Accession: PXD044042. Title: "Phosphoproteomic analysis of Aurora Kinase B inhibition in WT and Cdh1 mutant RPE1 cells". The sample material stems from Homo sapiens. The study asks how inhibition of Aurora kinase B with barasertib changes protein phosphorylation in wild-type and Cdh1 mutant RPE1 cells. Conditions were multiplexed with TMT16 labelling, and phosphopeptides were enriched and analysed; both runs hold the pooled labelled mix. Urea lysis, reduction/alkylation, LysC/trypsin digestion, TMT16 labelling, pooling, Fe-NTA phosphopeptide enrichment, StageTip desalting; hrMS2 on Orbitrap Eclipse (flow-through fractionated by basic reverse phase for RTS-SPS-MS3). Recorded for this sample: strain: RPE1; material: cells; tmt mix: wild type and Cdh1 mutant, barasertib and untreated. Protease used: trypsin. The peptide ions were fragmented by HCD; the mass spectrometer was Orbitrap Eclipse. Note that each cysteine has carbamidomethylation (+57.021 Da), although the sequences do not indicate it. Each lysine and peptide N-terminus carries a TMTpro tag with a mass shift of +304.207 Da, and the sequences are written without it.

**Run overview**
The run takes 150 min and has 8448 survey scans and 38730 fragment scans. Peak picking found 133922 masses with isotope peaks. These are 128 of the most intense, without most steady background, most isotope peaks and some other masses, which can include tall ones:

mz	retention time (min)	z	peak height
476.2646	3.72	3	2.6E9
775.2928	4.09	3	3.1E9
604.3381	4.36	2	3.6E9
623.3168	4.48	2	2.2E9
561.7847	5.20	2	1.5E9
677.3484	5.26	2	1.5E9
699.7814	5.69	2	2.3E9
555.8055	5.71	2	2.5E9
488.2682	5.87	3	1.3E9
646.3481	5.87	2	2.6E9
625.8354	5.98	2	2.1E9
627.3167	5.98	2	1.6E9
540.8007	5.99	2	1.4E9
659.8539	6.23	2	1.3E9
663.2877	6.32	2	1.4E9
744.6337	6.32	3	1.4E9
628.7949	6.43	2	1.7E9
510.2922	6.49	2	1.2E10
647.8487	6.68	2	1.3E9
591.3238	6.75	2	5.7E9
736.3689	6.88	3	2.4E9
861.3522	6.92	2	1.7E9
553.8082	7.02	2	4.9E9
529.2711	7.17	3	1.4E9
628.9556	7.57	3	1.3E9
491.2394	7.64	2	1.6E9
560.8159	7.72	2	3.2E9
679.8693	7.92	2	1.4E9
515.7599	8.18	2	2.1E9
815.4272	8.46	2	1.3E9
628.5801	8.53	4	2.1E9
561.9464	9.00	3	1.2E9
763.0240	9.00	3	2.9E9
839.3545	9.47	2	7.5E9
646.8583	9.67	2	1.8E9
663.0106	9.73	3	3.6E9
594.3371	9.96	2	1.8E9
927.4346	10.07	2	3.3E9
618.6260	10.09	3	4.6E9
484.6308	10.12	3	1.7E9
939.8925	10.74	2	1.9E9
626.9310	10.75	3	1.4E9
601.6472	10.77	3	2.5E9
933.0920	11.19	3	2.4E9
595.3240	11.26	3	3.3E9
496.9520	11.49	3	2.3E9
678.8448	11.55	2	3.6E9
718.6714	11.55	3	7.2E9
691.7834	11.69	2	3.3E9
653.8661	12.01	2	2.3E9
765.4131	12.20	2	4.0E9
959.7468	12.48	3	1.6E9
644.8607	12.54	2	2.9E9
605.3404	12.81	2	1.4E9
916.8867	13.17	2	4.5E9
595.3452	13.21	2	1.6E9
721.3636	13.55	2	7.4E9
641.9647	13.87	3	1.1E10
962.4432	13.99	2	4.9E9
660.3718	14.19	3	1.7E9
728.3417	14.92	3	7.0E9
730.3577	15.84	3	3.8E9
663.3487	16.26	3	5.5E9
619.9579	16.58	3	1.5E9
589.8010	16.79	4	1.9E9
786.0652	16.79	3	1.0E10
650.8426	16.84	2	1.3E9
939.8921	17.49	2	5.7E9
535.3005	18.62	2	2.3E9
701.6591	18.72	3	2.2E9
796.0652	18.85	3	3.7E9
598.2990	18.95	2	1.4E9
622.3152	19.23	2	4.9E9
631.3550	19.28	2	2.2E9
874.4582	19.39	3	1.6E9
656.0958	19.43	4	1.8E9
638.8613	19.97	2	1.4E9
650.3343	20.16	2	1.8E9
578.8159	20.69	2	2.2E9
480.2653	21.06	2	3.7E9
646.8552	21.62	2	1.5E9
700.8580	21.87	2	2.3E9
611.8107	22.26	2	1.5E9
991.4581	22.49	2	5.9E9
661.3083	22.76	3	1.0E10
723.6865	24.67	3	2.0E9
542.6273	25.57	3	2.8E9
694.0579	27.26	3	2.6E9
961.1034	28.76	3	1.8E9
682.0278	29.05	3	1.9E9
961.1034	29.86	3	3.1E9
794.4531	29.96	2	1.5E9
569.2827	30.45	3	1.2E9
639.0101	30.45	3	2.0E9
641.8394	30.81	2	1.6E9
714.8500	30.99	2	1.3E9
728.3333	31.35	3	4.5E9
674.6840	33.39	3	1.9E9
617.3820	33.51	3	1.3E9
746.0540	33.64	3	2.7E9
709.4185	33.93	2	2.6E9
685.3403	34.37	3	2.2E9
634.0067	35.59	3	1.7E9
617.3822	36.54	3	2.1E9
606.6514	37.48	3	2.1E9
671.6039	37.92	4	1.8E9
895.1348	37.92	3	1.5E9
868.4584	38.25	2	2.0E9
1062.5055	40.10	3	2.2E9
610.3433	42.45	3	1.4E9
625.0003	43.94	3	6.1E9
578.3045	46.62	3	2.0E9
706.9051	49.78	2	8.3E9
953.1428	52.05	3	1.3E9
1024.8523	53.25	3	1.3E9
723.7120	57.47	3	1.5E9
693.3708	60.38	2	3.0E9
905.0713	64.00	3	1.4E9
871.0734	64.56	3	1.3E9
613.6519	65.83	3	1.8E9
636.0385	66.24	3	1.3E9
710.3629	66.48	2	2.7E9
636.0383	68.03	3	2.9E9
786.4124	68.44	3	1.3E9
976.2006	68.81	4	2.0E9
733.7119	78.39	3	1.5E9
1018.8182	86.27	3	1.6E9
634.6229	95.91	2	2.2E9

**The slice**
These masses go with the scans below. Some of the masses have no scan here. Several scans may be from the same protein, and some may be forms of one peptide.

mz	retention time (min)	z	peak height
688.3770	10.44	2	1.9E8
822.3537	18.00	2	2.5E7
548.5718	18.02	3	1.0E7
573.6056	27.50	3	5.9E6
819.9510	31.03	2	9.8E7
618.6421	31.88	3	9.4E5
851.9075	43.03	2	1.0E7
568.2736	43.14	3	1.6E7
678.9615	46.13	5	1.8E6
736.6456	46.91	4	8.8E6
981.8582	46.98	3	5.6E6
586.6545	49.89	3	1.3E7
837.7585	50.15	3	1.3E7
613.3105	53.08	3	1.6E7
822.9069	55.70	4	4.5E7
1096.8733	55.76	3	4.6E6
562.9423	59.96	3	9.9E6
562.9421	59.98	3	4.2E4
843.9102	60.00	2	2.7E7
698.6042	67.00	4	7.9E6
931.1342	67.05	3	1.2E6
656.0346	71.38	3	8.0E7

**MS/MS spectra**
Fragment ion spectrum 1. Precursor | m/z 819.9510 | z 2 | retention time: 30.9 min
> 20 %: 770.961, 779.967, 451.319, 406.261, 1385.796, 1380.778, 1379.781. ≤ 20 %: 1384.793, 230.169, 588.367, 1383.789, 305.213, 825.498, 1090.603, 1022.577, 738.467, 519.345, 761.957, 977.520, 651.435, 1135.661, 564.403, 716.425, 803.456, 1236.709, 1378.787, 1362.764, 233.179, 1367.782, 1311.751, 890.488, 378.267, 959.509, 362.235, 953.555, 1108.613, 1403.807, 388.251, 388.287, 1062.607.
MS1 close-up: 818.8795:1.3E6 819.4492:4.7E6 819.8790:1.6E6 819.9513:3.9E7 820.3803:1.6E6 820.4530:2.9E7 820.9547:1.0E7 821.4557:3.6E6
Rank 1: TIS[+79.9663]QSSSLK
Estimated confidence: high
Protein: AF4/FMR2 family member 4 (AFF4, Q9UHB7)
Ion assignments:
- cleaved tag, 305.213
- a(1), 378.267
- b(1), 406.261
- y(1), 451.319
- b(2), 519.345
- y(2), 564.403
- b(3)-98, 588.367
- y(3), 651.435
- b(4)-98, 716.425
- y(4), 738.467
- p-98^2, 770.961
- b(5)-98, 803.456
- y(5), 825.498
- b(6)-98, 890.488
- y(6), 953.555
- b(7)-98, 977.520
- y(7)-98, 1022.577
- b(8)-98, 1090.603
- y(8)-98, 1135.661

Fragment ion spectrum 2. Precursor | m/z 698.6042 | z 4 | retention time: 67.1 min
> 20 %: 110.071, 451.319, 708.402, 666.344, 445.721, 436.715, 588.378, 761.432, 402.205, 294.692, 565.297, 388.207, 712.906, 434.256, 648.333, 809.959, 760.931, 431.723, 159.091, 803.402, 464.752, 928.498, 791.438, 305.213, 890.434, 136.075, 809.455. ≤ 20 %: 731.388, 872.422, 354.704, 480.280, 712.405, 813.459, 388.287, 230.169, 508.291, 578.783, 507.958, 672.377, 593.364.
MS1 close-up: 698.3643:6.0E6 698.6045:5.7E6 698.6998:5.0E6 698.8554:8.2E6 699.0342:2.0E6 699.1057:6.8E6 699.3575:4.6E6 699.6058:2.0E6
Rank 1: EMTHSWPPPLTAIHT[+79.9663]PCK
Estimated confidence: high
Protein: AF4/FMR2 family member 4 (AFF4, Q9UHB7)
Ion assignments:
- H immonium, 110.071
- W immonium, 159.091
- cleaved tag, 305.213
- y(3)^2, 354.704
- b(4)^2, 402.205
- b(1), 434.256
- b(5)-18^2, 436.715
- b(5)^2, 445.721
- y(1), 451.319
- y(5)-98^2, 464.752
- internal PPLTA, 480.280
- b(2), 565.297
- internal PPLTAI, 593.364
- b(3)-18, 648.333
- b(3), 666.344
- y(3), 708.402
- y(10)-98^2, 712.405
- y(11)-98^2, 760.931
- y(11)-98^2 isotope, 761.432
- y(4)-98, 791.438
- b(4), 803.402
- y(12)-98^2, 809.455
- y(12)-98^2 isotope, 809.959
- b(5)-18, 872.422
- b(5), 890.434
- y(5)-98, 928.498

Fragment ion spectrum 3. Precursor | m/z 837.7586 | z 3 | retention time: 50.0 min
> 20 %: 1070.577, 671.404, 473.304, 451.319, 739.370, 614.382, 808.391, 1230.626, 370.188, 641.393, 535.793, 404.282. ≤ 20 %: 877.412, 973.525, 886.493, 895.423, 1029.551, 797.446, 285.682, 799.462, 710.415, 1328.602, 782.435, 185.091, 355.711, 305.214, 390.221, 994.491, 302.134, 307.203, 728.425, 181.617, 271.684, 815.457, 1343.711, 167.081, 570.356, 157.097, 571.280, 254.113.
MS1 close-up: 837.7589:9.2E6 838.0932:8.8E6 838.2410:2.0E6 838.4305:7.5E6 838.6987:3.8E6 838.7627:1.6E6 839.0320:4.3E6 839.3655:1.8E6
Rank 1: VS[+79.9663]PASSVDSNIPSSQGYK
Estimated confidence: high
Protein: AF4/FMR2 family member 4 (AFF4, Q9UHB7)
Ion assignments:
- internal PS-28, 157.097
- internal PS-18, 167.081
- internal PS, 185.091
- internal SVD, 302.134
- cleaved tag, 305.214
- b(1), 404.282
- y(1), 451.319
- b(2)-98, 473.304
- y(7)^2, 535.793
- b(3)-98, 570.356
- b(2), 571.280
- y(2), 614.382
- b(4)-98, 641.393
- y(3), 671.404
- b(5)-98, 728.425
- b(4), 739.370
- y(4)-17, 782.435
- y(4), 799.462
- b(5)-18, 808.391
- b(6)-98, 815.457
- y(5), 886.493
- b(6)-18, 895.423
- y(6), 973.525
- b(7)-18, 994.491
- b(8)-98, 1029.551
- y(7), 1070.577
- b(10)-98, 1230.626
- b(10), 1328.602
- b(11)-98, 1343.711

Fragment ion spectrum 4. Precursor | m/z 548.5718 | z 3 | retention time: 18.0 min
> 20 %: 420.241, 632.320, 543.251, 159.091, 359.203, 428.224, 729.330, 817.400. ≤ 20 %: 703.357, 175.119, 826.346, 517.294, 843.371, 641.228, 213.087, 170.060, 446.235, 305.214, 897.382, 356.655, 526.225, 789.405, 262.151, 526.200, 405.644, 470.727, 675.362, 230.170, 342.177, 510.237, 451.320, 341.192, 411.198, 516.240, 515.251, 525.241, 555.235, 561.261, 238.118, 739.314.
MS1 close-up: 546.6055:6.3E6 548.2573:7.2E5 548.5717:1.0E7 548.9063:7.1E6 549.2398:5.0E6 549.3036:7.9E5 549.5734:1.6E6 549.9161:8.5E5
Rank 1: DPDANWDS[+79.9663]PSR
Estimated confidence: high
Protein: AF4/FMR2 family member 4 (AFF4, Q9UHB7)
Ion assignments:
- W immonium, 159.091
- y(1), 175.119
- internal PD, 213.087
- y(2), 262.151
- cleaved tag, 305.214
- y(3)-18, 341.192
- y(3)-17, 342.177
- y(3), 359.203
- y(6)-17^2, 405.644
- b(1), 420.241
- y(4)-98, 428.224
- b(2), 517.294
- y(4), 526.200
- y(5)-98, 543.251
- b(3), 632.320
- y(5), 641.228
- a(4), 675.362
- b(4), 703.357
- y(6)-98, 729.330
- a(5), 789.405
- b(5), 817.400
- y(7)-98, 843.371

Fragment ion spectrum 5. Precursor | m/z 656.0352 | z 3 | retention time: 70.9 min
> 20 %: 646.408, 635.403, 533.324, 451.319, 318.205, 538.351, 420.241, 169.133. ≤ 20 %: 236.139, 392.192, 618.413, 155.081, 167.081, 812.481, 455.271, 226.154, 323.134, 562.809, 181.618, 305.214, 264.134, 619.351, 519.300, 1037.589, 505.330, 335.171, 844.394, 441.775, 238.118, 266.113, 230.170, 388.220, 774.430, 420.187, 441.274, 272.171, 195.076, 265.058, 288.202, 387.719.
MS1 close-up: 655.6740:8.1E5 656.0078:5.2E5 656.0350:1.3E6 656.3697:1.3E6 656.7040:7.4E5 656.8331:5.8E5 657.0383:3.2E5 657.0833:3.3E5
Rank 1: DLLPS[+79.9663]PAGPVPSK
Estimated confidence: high
Protein: AF4/FMR2 family member 4 (AFF4, Q9UHB7)
Ion assignments:
- internal GP, 155.081
- internal PS[+79.9663], 265.058
- cleaved tag, 305.214
- y(3)^2, 318.205
- b(1), 420.241
- y(1), 451.319
- a(2), 505.330
- b(2), 533.324
- y(2), 538.351
- a(3), 618.413
- y(3), 635.403
- b(3), 646.408
- b(5)-98, 812.481
- b(8)-98, 1037.589

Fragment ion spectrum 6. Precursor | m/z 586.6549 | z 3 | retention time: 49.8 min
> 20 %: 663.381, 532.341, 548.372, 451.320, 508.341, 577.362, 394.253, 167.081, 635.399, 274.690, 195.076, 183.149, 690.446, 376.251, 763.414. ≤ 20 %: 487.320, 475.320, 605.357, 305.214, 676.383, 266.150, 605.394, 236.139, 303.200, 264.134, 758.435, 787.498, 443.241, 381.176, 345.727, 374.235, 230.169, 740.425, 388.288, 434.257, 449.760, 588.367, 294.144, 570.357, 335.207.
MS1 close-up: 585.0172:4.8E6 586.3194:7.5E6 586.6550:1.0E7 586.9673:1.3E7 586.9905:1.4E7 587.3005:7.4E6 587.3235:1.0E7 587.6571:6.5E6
Rank 1: AVGMPS[+79.9663]PVSPK
Estimated confidence: fairly high
Other candidates: AVGMPSPVS[+79.9663]PK [very low]
Localization is not certain.
Protein: AF4/FMR2 family member 4 (AFF4, Q9UHB7)
Ion assignments under the best match:
- y(2)^2, 274.690
- cleaved tag, 305.214
- b(1), 376.251
- y(1), 451.320
- b(2), 475.320
- b(3), 532.341
- y(2), 548.372
- y(3), 635.399
- b(4), 663.381

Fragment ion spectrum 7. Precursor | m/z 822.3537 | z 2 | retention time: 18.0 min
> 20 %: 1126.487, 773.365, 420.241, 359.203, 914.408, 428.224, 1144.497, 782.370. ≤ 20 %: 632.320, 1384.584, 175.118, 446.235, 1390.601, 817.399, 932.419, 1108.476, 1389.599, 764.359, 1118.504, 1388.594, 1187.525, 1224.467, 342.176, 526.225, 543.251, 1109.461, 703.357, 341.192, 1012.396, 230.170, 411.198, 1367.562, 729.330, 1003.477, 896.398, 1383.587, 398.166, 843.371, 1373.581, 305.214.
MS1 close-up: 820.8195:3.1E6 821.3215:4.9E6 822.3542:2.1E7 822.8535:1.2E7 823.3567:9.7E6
The same neutral mass as scan 4, at another charge and at about the same time. The peaks in common include scan 4's b(1), b(3), b(4), b(5), y(1) and y(3).
Rank 1: DPDANWDS[+79.9663]PSR
Estimated confidence: high
Protein: AF4/FMR2 family member 4 (AFF4, Q9UHB7)
Ion assignments:
- y(1), 175.118
- cleaved tag, 305.214
- y(3)-18, 341.192
- y(3)-17, 342.176
- y(3), 359.203
- internal PDAN, 398.166
- b(1), 420.241
- y(4)-98, 428.224
- y(5)-98, 543.251
- b(3), 632.320
- b(4), 703.357
- y(6)-98, 729.330
- p-98^2, 773.365
- b(5), 817.399
- y(7)-98, 843.371
- y(8)-98, 914.408
- b(6), 1003.477
- y(8), 1012.396
- b(7), 1118.504
- y(10)-98, 1126.487
- b(8)-98, 1187.525
- y(10), 1224.467

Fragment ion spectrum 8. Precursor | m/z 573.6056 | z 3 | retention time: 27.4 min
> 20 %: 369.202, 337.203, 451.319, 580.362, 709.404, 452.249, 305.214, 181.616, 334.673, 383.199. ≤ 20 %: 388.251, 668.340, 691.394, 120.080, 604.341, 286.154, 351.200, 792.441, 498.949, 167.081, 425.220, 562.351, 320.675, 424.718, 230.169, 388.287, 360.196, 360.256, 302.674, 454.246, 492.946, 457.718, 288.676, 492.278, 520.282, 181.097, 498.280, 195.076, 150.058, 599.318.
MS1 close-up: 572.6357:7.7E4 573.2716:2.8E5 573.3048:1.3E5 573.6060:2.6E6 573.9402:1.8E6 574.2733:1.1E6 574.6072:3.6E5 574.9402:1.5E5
Rank 1: M[+15.9949]FS[+79.9663]PM[+15.9949]EEK
Estimated confidence: high
Protein: AF4/FMR2 family member 4 (AFF4, Q9UHB7)
Ion assignments:
- F immonium, 120.080
- cleaved tag, 305.214
- y(1), 451.319
- b(1), 452.249
- y(2)-18, 562.351
- y(2), 580.362
- b(2), 599.318
- b(3)-98, 668.340
- y(3)-18, 691.394
- y(3), 709.404
- y(4)-64, 792.441

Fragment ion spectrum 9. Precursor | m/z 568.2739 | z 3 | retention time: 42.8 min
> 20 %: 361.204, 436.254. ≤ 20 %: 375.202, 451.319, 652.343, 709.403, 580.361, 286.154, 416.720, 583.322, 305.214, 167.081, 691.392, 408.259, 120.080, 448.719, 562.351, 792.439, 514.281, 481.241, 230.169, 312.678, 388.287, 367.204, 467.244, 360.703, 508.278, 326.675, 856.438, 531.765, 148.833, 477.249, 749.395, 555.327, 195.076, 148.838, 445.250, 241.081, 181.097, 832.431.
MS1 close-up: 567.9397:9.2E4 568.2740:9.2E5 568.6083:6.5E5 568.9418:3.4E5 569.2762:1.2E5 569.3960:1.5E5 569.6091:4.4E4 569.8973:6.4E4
Relative to scan 8, this peptide measures about 16.00 Da lighter. The peaks in common include scan 8's y(1), y(2) and y(3). Shifted by that mass: scan 8's b(1) to 436.254, b(2) to 583.322.
Rank 1: MFS[+79.9663]PM[+15.9949]EEK
Estimated confidence: high
Protein: AF4/FMR2 family member 4 (AFF4, Q9UHB7)
Ion assignments:
- F immonium, 120.080
- cleaved tag, 305.214
- a(1), 408.259
- b(1), 436.254
- y(5)-64^2, 445.250
- y(1), 451.319
- y(5)^2, 477.249
- a(2), 555.327
- y(2)-18, 562.351
- y(2), 580.361
- b(2), 583.322
- b(3)-98, 652.343
- y(3)-18, 691.392
- y(3), 709.403
- b(4)-98, 749.395
- y(4)-64, 792.439
- y(4), 856.438

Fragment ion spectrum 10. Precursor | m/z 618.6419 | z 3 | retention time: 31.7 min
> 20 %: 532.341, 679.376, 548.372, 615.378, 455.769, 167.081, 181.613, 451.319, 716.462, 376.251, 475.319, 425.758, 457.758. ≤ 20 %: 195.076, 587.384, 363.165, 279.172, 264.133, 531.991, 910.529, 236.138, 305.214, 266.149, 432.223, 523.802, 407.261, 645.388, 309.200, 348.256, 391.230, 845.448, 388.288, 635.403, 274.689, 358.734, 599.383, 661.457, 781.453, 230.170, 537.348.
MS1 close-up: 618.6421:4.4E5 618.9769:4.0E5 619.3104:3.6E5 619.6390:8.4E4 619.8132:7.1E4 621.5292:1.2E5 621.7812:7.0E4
Compared with scan 6, this peptide measures about 95.96 Da heavier. Recurring here: that scan's b(1), b(2), b(3), y(1), y(2) and y(2)^2.
Rank 1: AVGM[+15.9949]PS[+79.9663]PVS[+79.9663]PK
Estimated confidence: high
Protein: AF4/FMR2 family member 4 (AFF4, Q9UHB7)
Ion assignments:
- y(2)^2, 274.689
- cleaved tag, 305.214
- y(3)-98^2, 309.200
- a(1), 348.256
- y(4)-98^2, 358.734
- b(1), 376.251
- y(5)-98^2, 407.261
- y(1), 451.319
- b(2), 475.319
- b(3), 532.341
- y(2), 548.372
- b(4)-64, 615.378
- b(4), 679.376
- y(4)-98, 716.462
- b(6)-98, 845.448

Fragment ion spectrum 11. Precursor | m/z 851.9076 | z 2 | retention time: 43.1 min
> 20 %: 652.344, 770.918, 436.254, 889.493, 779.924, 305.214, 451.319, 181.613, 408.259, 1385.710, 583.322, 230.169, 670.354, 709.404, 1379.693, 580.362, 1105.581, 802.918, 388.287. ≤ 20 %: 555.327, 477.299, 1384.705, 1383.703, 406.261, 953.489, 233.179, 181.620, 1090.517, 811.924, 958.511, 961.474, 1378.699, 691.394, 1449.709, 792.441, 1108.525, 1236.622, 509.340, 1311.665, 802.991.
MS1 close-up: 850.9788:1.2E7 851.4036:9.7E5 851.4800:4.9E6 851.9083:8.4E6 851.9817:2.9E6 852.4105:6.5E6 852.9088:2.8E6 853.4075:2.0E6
The same neutral mass as scan 9, at another charge and at about the same time. Recurring here: that scan's b(1), b(2), y(1), y(2) and y(3).
Rank 1: MFS[+79.9663]PM[+15.9949]EEK
Estimated confidence: high
Protein: AF4/FMR2 family member 4 (AFF4, Q9UHB7)
Ion assignments:
- cleaved tag, 305.214
- a(1), 408.259
- b(1), 436.254
- y(1), 451.319
- a(2), 555.327
- y(2), 580.362
- b(2), 583.322
- b(3)-98, 652.344
- y(3)-18, 691.394
- y(3), 709.404
- y(4)-64, 792.441
- p-98^2, 802.918
- y(5)-64, 889.493
- y(5), 953.489

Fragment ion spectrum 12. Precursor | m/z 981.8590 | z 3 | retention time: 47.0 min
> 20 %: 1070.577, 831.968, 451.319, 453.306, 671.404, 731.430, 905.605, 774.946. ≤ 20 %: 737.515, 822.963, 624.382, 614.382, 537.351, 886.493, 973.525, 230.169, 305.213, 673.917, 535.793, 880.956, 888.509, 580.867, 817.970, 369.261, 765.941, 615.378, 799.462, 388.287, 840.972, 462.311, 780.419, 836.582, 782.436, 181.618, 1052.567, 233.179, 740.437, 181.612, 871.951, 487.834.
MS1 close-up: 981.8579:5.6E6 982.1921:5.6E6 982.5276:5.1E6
Relative to scan 3, this peptide measures about 432.30 Da heavier. Recurring here: scan 3's y(1), y(2), y(3), y(4), y(5), y(6), y(7) and y(7)^2. Moved by the same mass: scan 3's b(1) to 836.582 (b(2) here).
Rank 1: KVS[+79.9663]PASSVDSNIPSSQGYK
Estimated confidence: high
Protein: AF4/FMR2 family member 4 (AFF4, Q9UHB7)
Ion assignments:
- cleaved tag, 305.213
- b(1)^2, 369.261
- y(1), 451.319
- b(3)-98^2, 453.306
- y(7)^2, 535.793
- b(5)-98^2, 537.351
- b(6)-98^2, 580.867
- y(2), 614.382
- b(7)-98^2, 624.382
- y(3), 671.404
- b(8)-98^2, 673.917
- b(9)-98^2, 731.430
- b(1), 737.515
- b(10)-98^2, 774.946
- b(9)^2, 780.419
- y(4)-17, 782.436
- y(4), 799.462
- b(11)-98^2, 831.968
- b(2), 836.582
- b(11)-18^2, 871.951
- b(11)^2, 880.956
- y(5), 886.493
- b(12)-98^2, 888.509
- b(3)-98, 905.605
- y(6), 973.525
- y(7)-18, 1052.567
- y(7), 1070.577

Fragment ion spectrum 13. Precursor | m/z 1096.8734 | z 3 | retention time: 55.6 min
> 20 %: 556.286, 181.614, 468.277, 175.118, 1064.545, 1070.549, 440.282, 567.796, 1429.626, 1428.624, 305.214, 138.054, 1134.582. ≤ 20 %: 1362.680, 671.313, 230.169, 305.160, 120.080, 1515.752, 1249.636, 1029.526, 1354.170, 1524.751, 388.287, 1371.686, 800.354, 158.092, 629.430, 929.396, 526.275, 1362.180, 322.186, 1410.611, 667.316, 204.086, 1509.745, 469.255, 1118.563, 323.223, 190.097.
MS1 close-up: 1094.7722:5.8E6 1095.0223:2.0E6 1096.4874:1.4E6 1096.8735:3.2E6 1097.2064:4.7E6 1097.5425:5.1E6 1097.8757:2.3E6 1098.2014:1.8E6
Rank 1: YPESNRT[+79.9663]PVKPSSVEEEDSFFR
Estimated confidence: high
Protein: AF4/FMR2 family member 4 (AFF4, Q9UHB7)
Ion assignments:
- F immonium, 120.080
- y(1)-17, 158.092
- y(1), 175.118
- y(2)-17, 305.160
- cleaved tag, 305.214
- y(2), 322.186
- a(1), 440.282
- b(1), 468.277
- y(3), 469.255
- b(6)^2, 526.275
- y(4), 556.286
- b(7)-98^2, 567.796
- internal PVK, 629.430
- y(5), 671.313
- y(6), 800.354
- y(7), 929.396
- y(16)-98^2, 1070.549
- b(7)-98, 1134.582
- y(21)-98^2, 1362.180
- y(21)-98^2 isotope, 1362.680
- y(12)-18, 1410.611
- y(12), 1428.624
- y(12) isotope, 1429.626

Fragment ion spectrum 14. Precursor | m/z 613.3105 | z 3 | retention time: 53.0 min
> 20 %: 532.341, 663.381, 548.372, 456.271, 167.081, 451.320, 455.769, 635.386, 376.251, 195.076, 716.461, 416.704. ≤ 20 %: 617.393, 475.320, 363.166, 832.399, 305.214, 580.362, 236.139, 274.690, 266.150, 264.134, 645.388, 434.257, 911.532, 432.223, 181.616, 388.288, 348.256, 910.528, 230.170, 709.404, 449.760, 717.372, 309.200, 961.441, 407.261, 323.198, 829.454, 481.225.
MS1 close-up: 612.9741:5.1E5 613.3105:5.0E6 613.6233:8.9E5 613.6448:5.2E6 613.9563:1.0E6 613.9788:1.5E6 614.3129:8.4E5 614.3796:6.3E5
Compared with scan 6, this peptide measures about 79.97 Da heavier. The peaks in common include scan 6's b(1), b(2), b(3), b(4), y(1), y(2) and y(2)^2.
Rank 1: AVGMPS[+79.9663]PVS[+79.9663]PK
Estimated confidence: high
Protein: AF4/FMR2 family member 4 (AFF4, Q9UHB7)
Ion assignments:
- y(2)^2, 274.690
- cleaved tag, 305.214
- y(3)-98^2, 309.200
- a(1), 348.256
- b(1), 376.251
- y(5)-98^2, 407.261
- y(1), 451.320
- b(2), 475.320
- b(3), 532.341
- y(2), 548.372
- y(3)-98, 617.393
- a(4), 635.386
- b(4), 663.381
- y(4)-98, 716.461
- b(6)-98, 829.454

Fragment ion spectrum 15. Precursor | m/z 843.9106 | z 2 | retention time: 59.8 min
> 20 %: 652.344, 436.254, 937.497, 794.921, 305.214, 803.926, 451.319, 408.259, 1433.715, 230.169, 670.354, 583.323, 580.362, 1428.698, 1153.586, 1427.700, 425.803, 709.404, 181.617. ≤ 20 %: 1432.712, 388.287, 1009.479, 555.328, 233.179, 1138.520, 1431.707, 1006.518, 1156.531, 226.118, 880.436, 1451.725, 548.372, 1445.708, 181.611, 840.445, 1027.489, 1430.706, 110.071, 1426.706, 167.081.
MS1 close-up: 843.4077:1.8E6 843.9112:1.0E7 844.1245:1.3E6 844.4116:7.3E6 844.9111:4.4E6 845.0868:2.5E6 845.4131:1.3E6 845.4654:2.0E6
Against scan 9, the neutral mass is about 15.99 Da lighter. Shared peaks include scan 9's b(1), b(2), y(1), y(2) and y(3). Moved by the same mass: scan 9's y(4) to 840.445.
Rank 1: MFS[+79.9663]PMEEK
Estimated confidence: high
Protein: AF4/FMR2 family member 4 (AFF4, Q9UHB7)
Ion assignments:
- cleaved tag, 305.214
- a(1), 408.259
- b(1), 436.254
- y(1), 451.319
- a(2), 555.328
- y(2), 580.362
- b(2), 583.323
- b(3)-98, 652.344
- y(3), 709.404
- p-98^2, 794.921
- y(4), 840.445
- b(5)-98, 880.436
- y(5), 937.497
- y(6)-98, 1006.518
- b(6)-98, 1009.479
- b(7)-98, 1138.520
- y(7)-98, 1153.586

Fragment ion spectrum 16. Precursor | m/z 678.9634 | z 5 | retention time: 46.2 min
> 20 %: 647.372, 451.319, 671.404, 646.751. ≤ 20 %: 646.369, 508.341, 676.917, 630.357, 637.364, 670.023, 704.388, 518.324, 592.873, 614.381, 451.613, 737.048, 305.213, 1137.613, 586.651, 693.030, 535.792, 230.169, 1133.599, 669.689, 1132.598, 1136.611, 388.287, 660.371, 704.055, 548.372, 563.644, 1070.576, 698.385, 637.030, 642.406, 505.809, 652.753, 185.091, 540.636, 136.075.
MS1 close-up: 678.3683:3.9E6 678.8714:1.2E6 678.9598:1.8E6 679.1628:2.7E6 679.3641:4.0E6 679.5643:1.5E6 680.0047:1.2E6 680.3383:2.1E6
Compared with scan 12, this peptide measures about 447.23 Da heavier. Recurring here: scan 12's y(1), y(2), y(3), y(7) and y(7)^2. Shifted by that mass, divided by the ion's charge: scan 12's b(1)^2 to 592.873 (b(5)^2 here).
Rank 1: VNPHKVS[+79.9663]PASSVDSNIPSSQGYK
Estimated confidence: fairly high
Protein: AF4/FMR2 family member 4 (AFF4, Q9UHB7)
Ion assignments:
- Y immonium, 136.075
- cleaved tag, 305.213
- y(1), 451.319
- b(2), 518.324
- y(7)^2, 535.792
- b(5)^2, 592.873
- y(2), 614.381
- b(6)^2, 642.406
- b(13)^3, 669.689
- b(13)^3 isotope, 670.023
- y(3), 671.404
- b(7)-98^2, 676.917
- y(7), 1070.576

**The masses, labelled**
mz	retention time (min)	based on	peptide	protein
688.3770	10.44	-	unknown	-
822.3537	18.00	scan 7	DPDANWDS[+79.9663]PSR	AFF4
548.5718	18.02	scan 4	DPDANWDS[+79.9663]PSR	AFF4
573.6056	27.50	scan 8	M[+15.9949]FS[+79.9663]PM[+15.9949]EEK	AFF4
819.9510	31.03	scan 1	TIS[+79.9663]QSSSLK	AFF4
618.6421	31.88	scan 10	AVGM[+15.9949]PS[+79.9663]PVS[+79.9663]PK	AFF4
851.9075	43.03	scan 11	MFS[+79.9663]PM[+15.9949]EEK	AFF4
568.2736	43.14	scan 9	MFS[+79.9663]PM[+15.9949]EEK	AFF4
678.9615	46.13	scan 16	VNPHKVS[+79.9663]PASSVDSNIPSSQGYK	AFF4
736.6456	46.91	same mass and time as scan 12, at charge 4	KVS[+79.9663]PASSVDSNIPSSQGYK	AFF4
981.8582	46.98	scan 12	KVS[+79.9663]PASSVDSNIPSSQGYK	AFF4
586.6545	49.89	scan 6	AVGMPS[+79.9663]PVSPK (site uncertain)	AFF4
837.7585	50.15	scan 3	VS[+79.9663]PASSVDSNIPSSQGYK	AFF4
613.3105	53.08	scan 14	AVGMPS[+79.9663]PVS[+79.9663]PK	AFF4
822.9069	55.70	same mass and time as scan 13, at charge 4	YPESNRT[+79.9663]PVKPSSVEEEDSFFR	AFF4
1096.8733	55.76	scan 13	YPESNRT[+79.9663]PVKPSSVEEEDSFFR	AFF4
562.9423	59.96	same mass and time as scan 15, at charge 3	MFS[+79.9663]PMEEK	AFF4
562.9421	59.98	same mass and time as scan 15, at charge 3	MFS[+79.9663]PMEEK	AFF4
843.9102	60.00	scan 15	MFS[+79.9663]PMEEK	AFF4
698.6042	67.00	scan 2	EMTHSWPPPLTAIHT[+79.9663]PCK	AFF4
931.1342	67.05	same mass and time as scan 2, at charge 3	EMTHSWPPPLTAIHT[+79.9663]PCK	AFF4
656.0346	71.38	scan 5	DLLPS[+79.9663]PAGPVPSK	AFF4

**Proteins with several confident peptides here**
- Scans 1, 2, 3, 4, 5, 6, 7, 8, 9, 10, 11, 12, 13, 14, 15 and 16: 10 peptides of AF4/FMR2 family member 4 (AFF4, Q9UHB7). These scans cover residues 215-225, 322-339, 481-503, 668-689, 692-699, 810-822, 834-842 and 1050-1060 of its 1163 residues.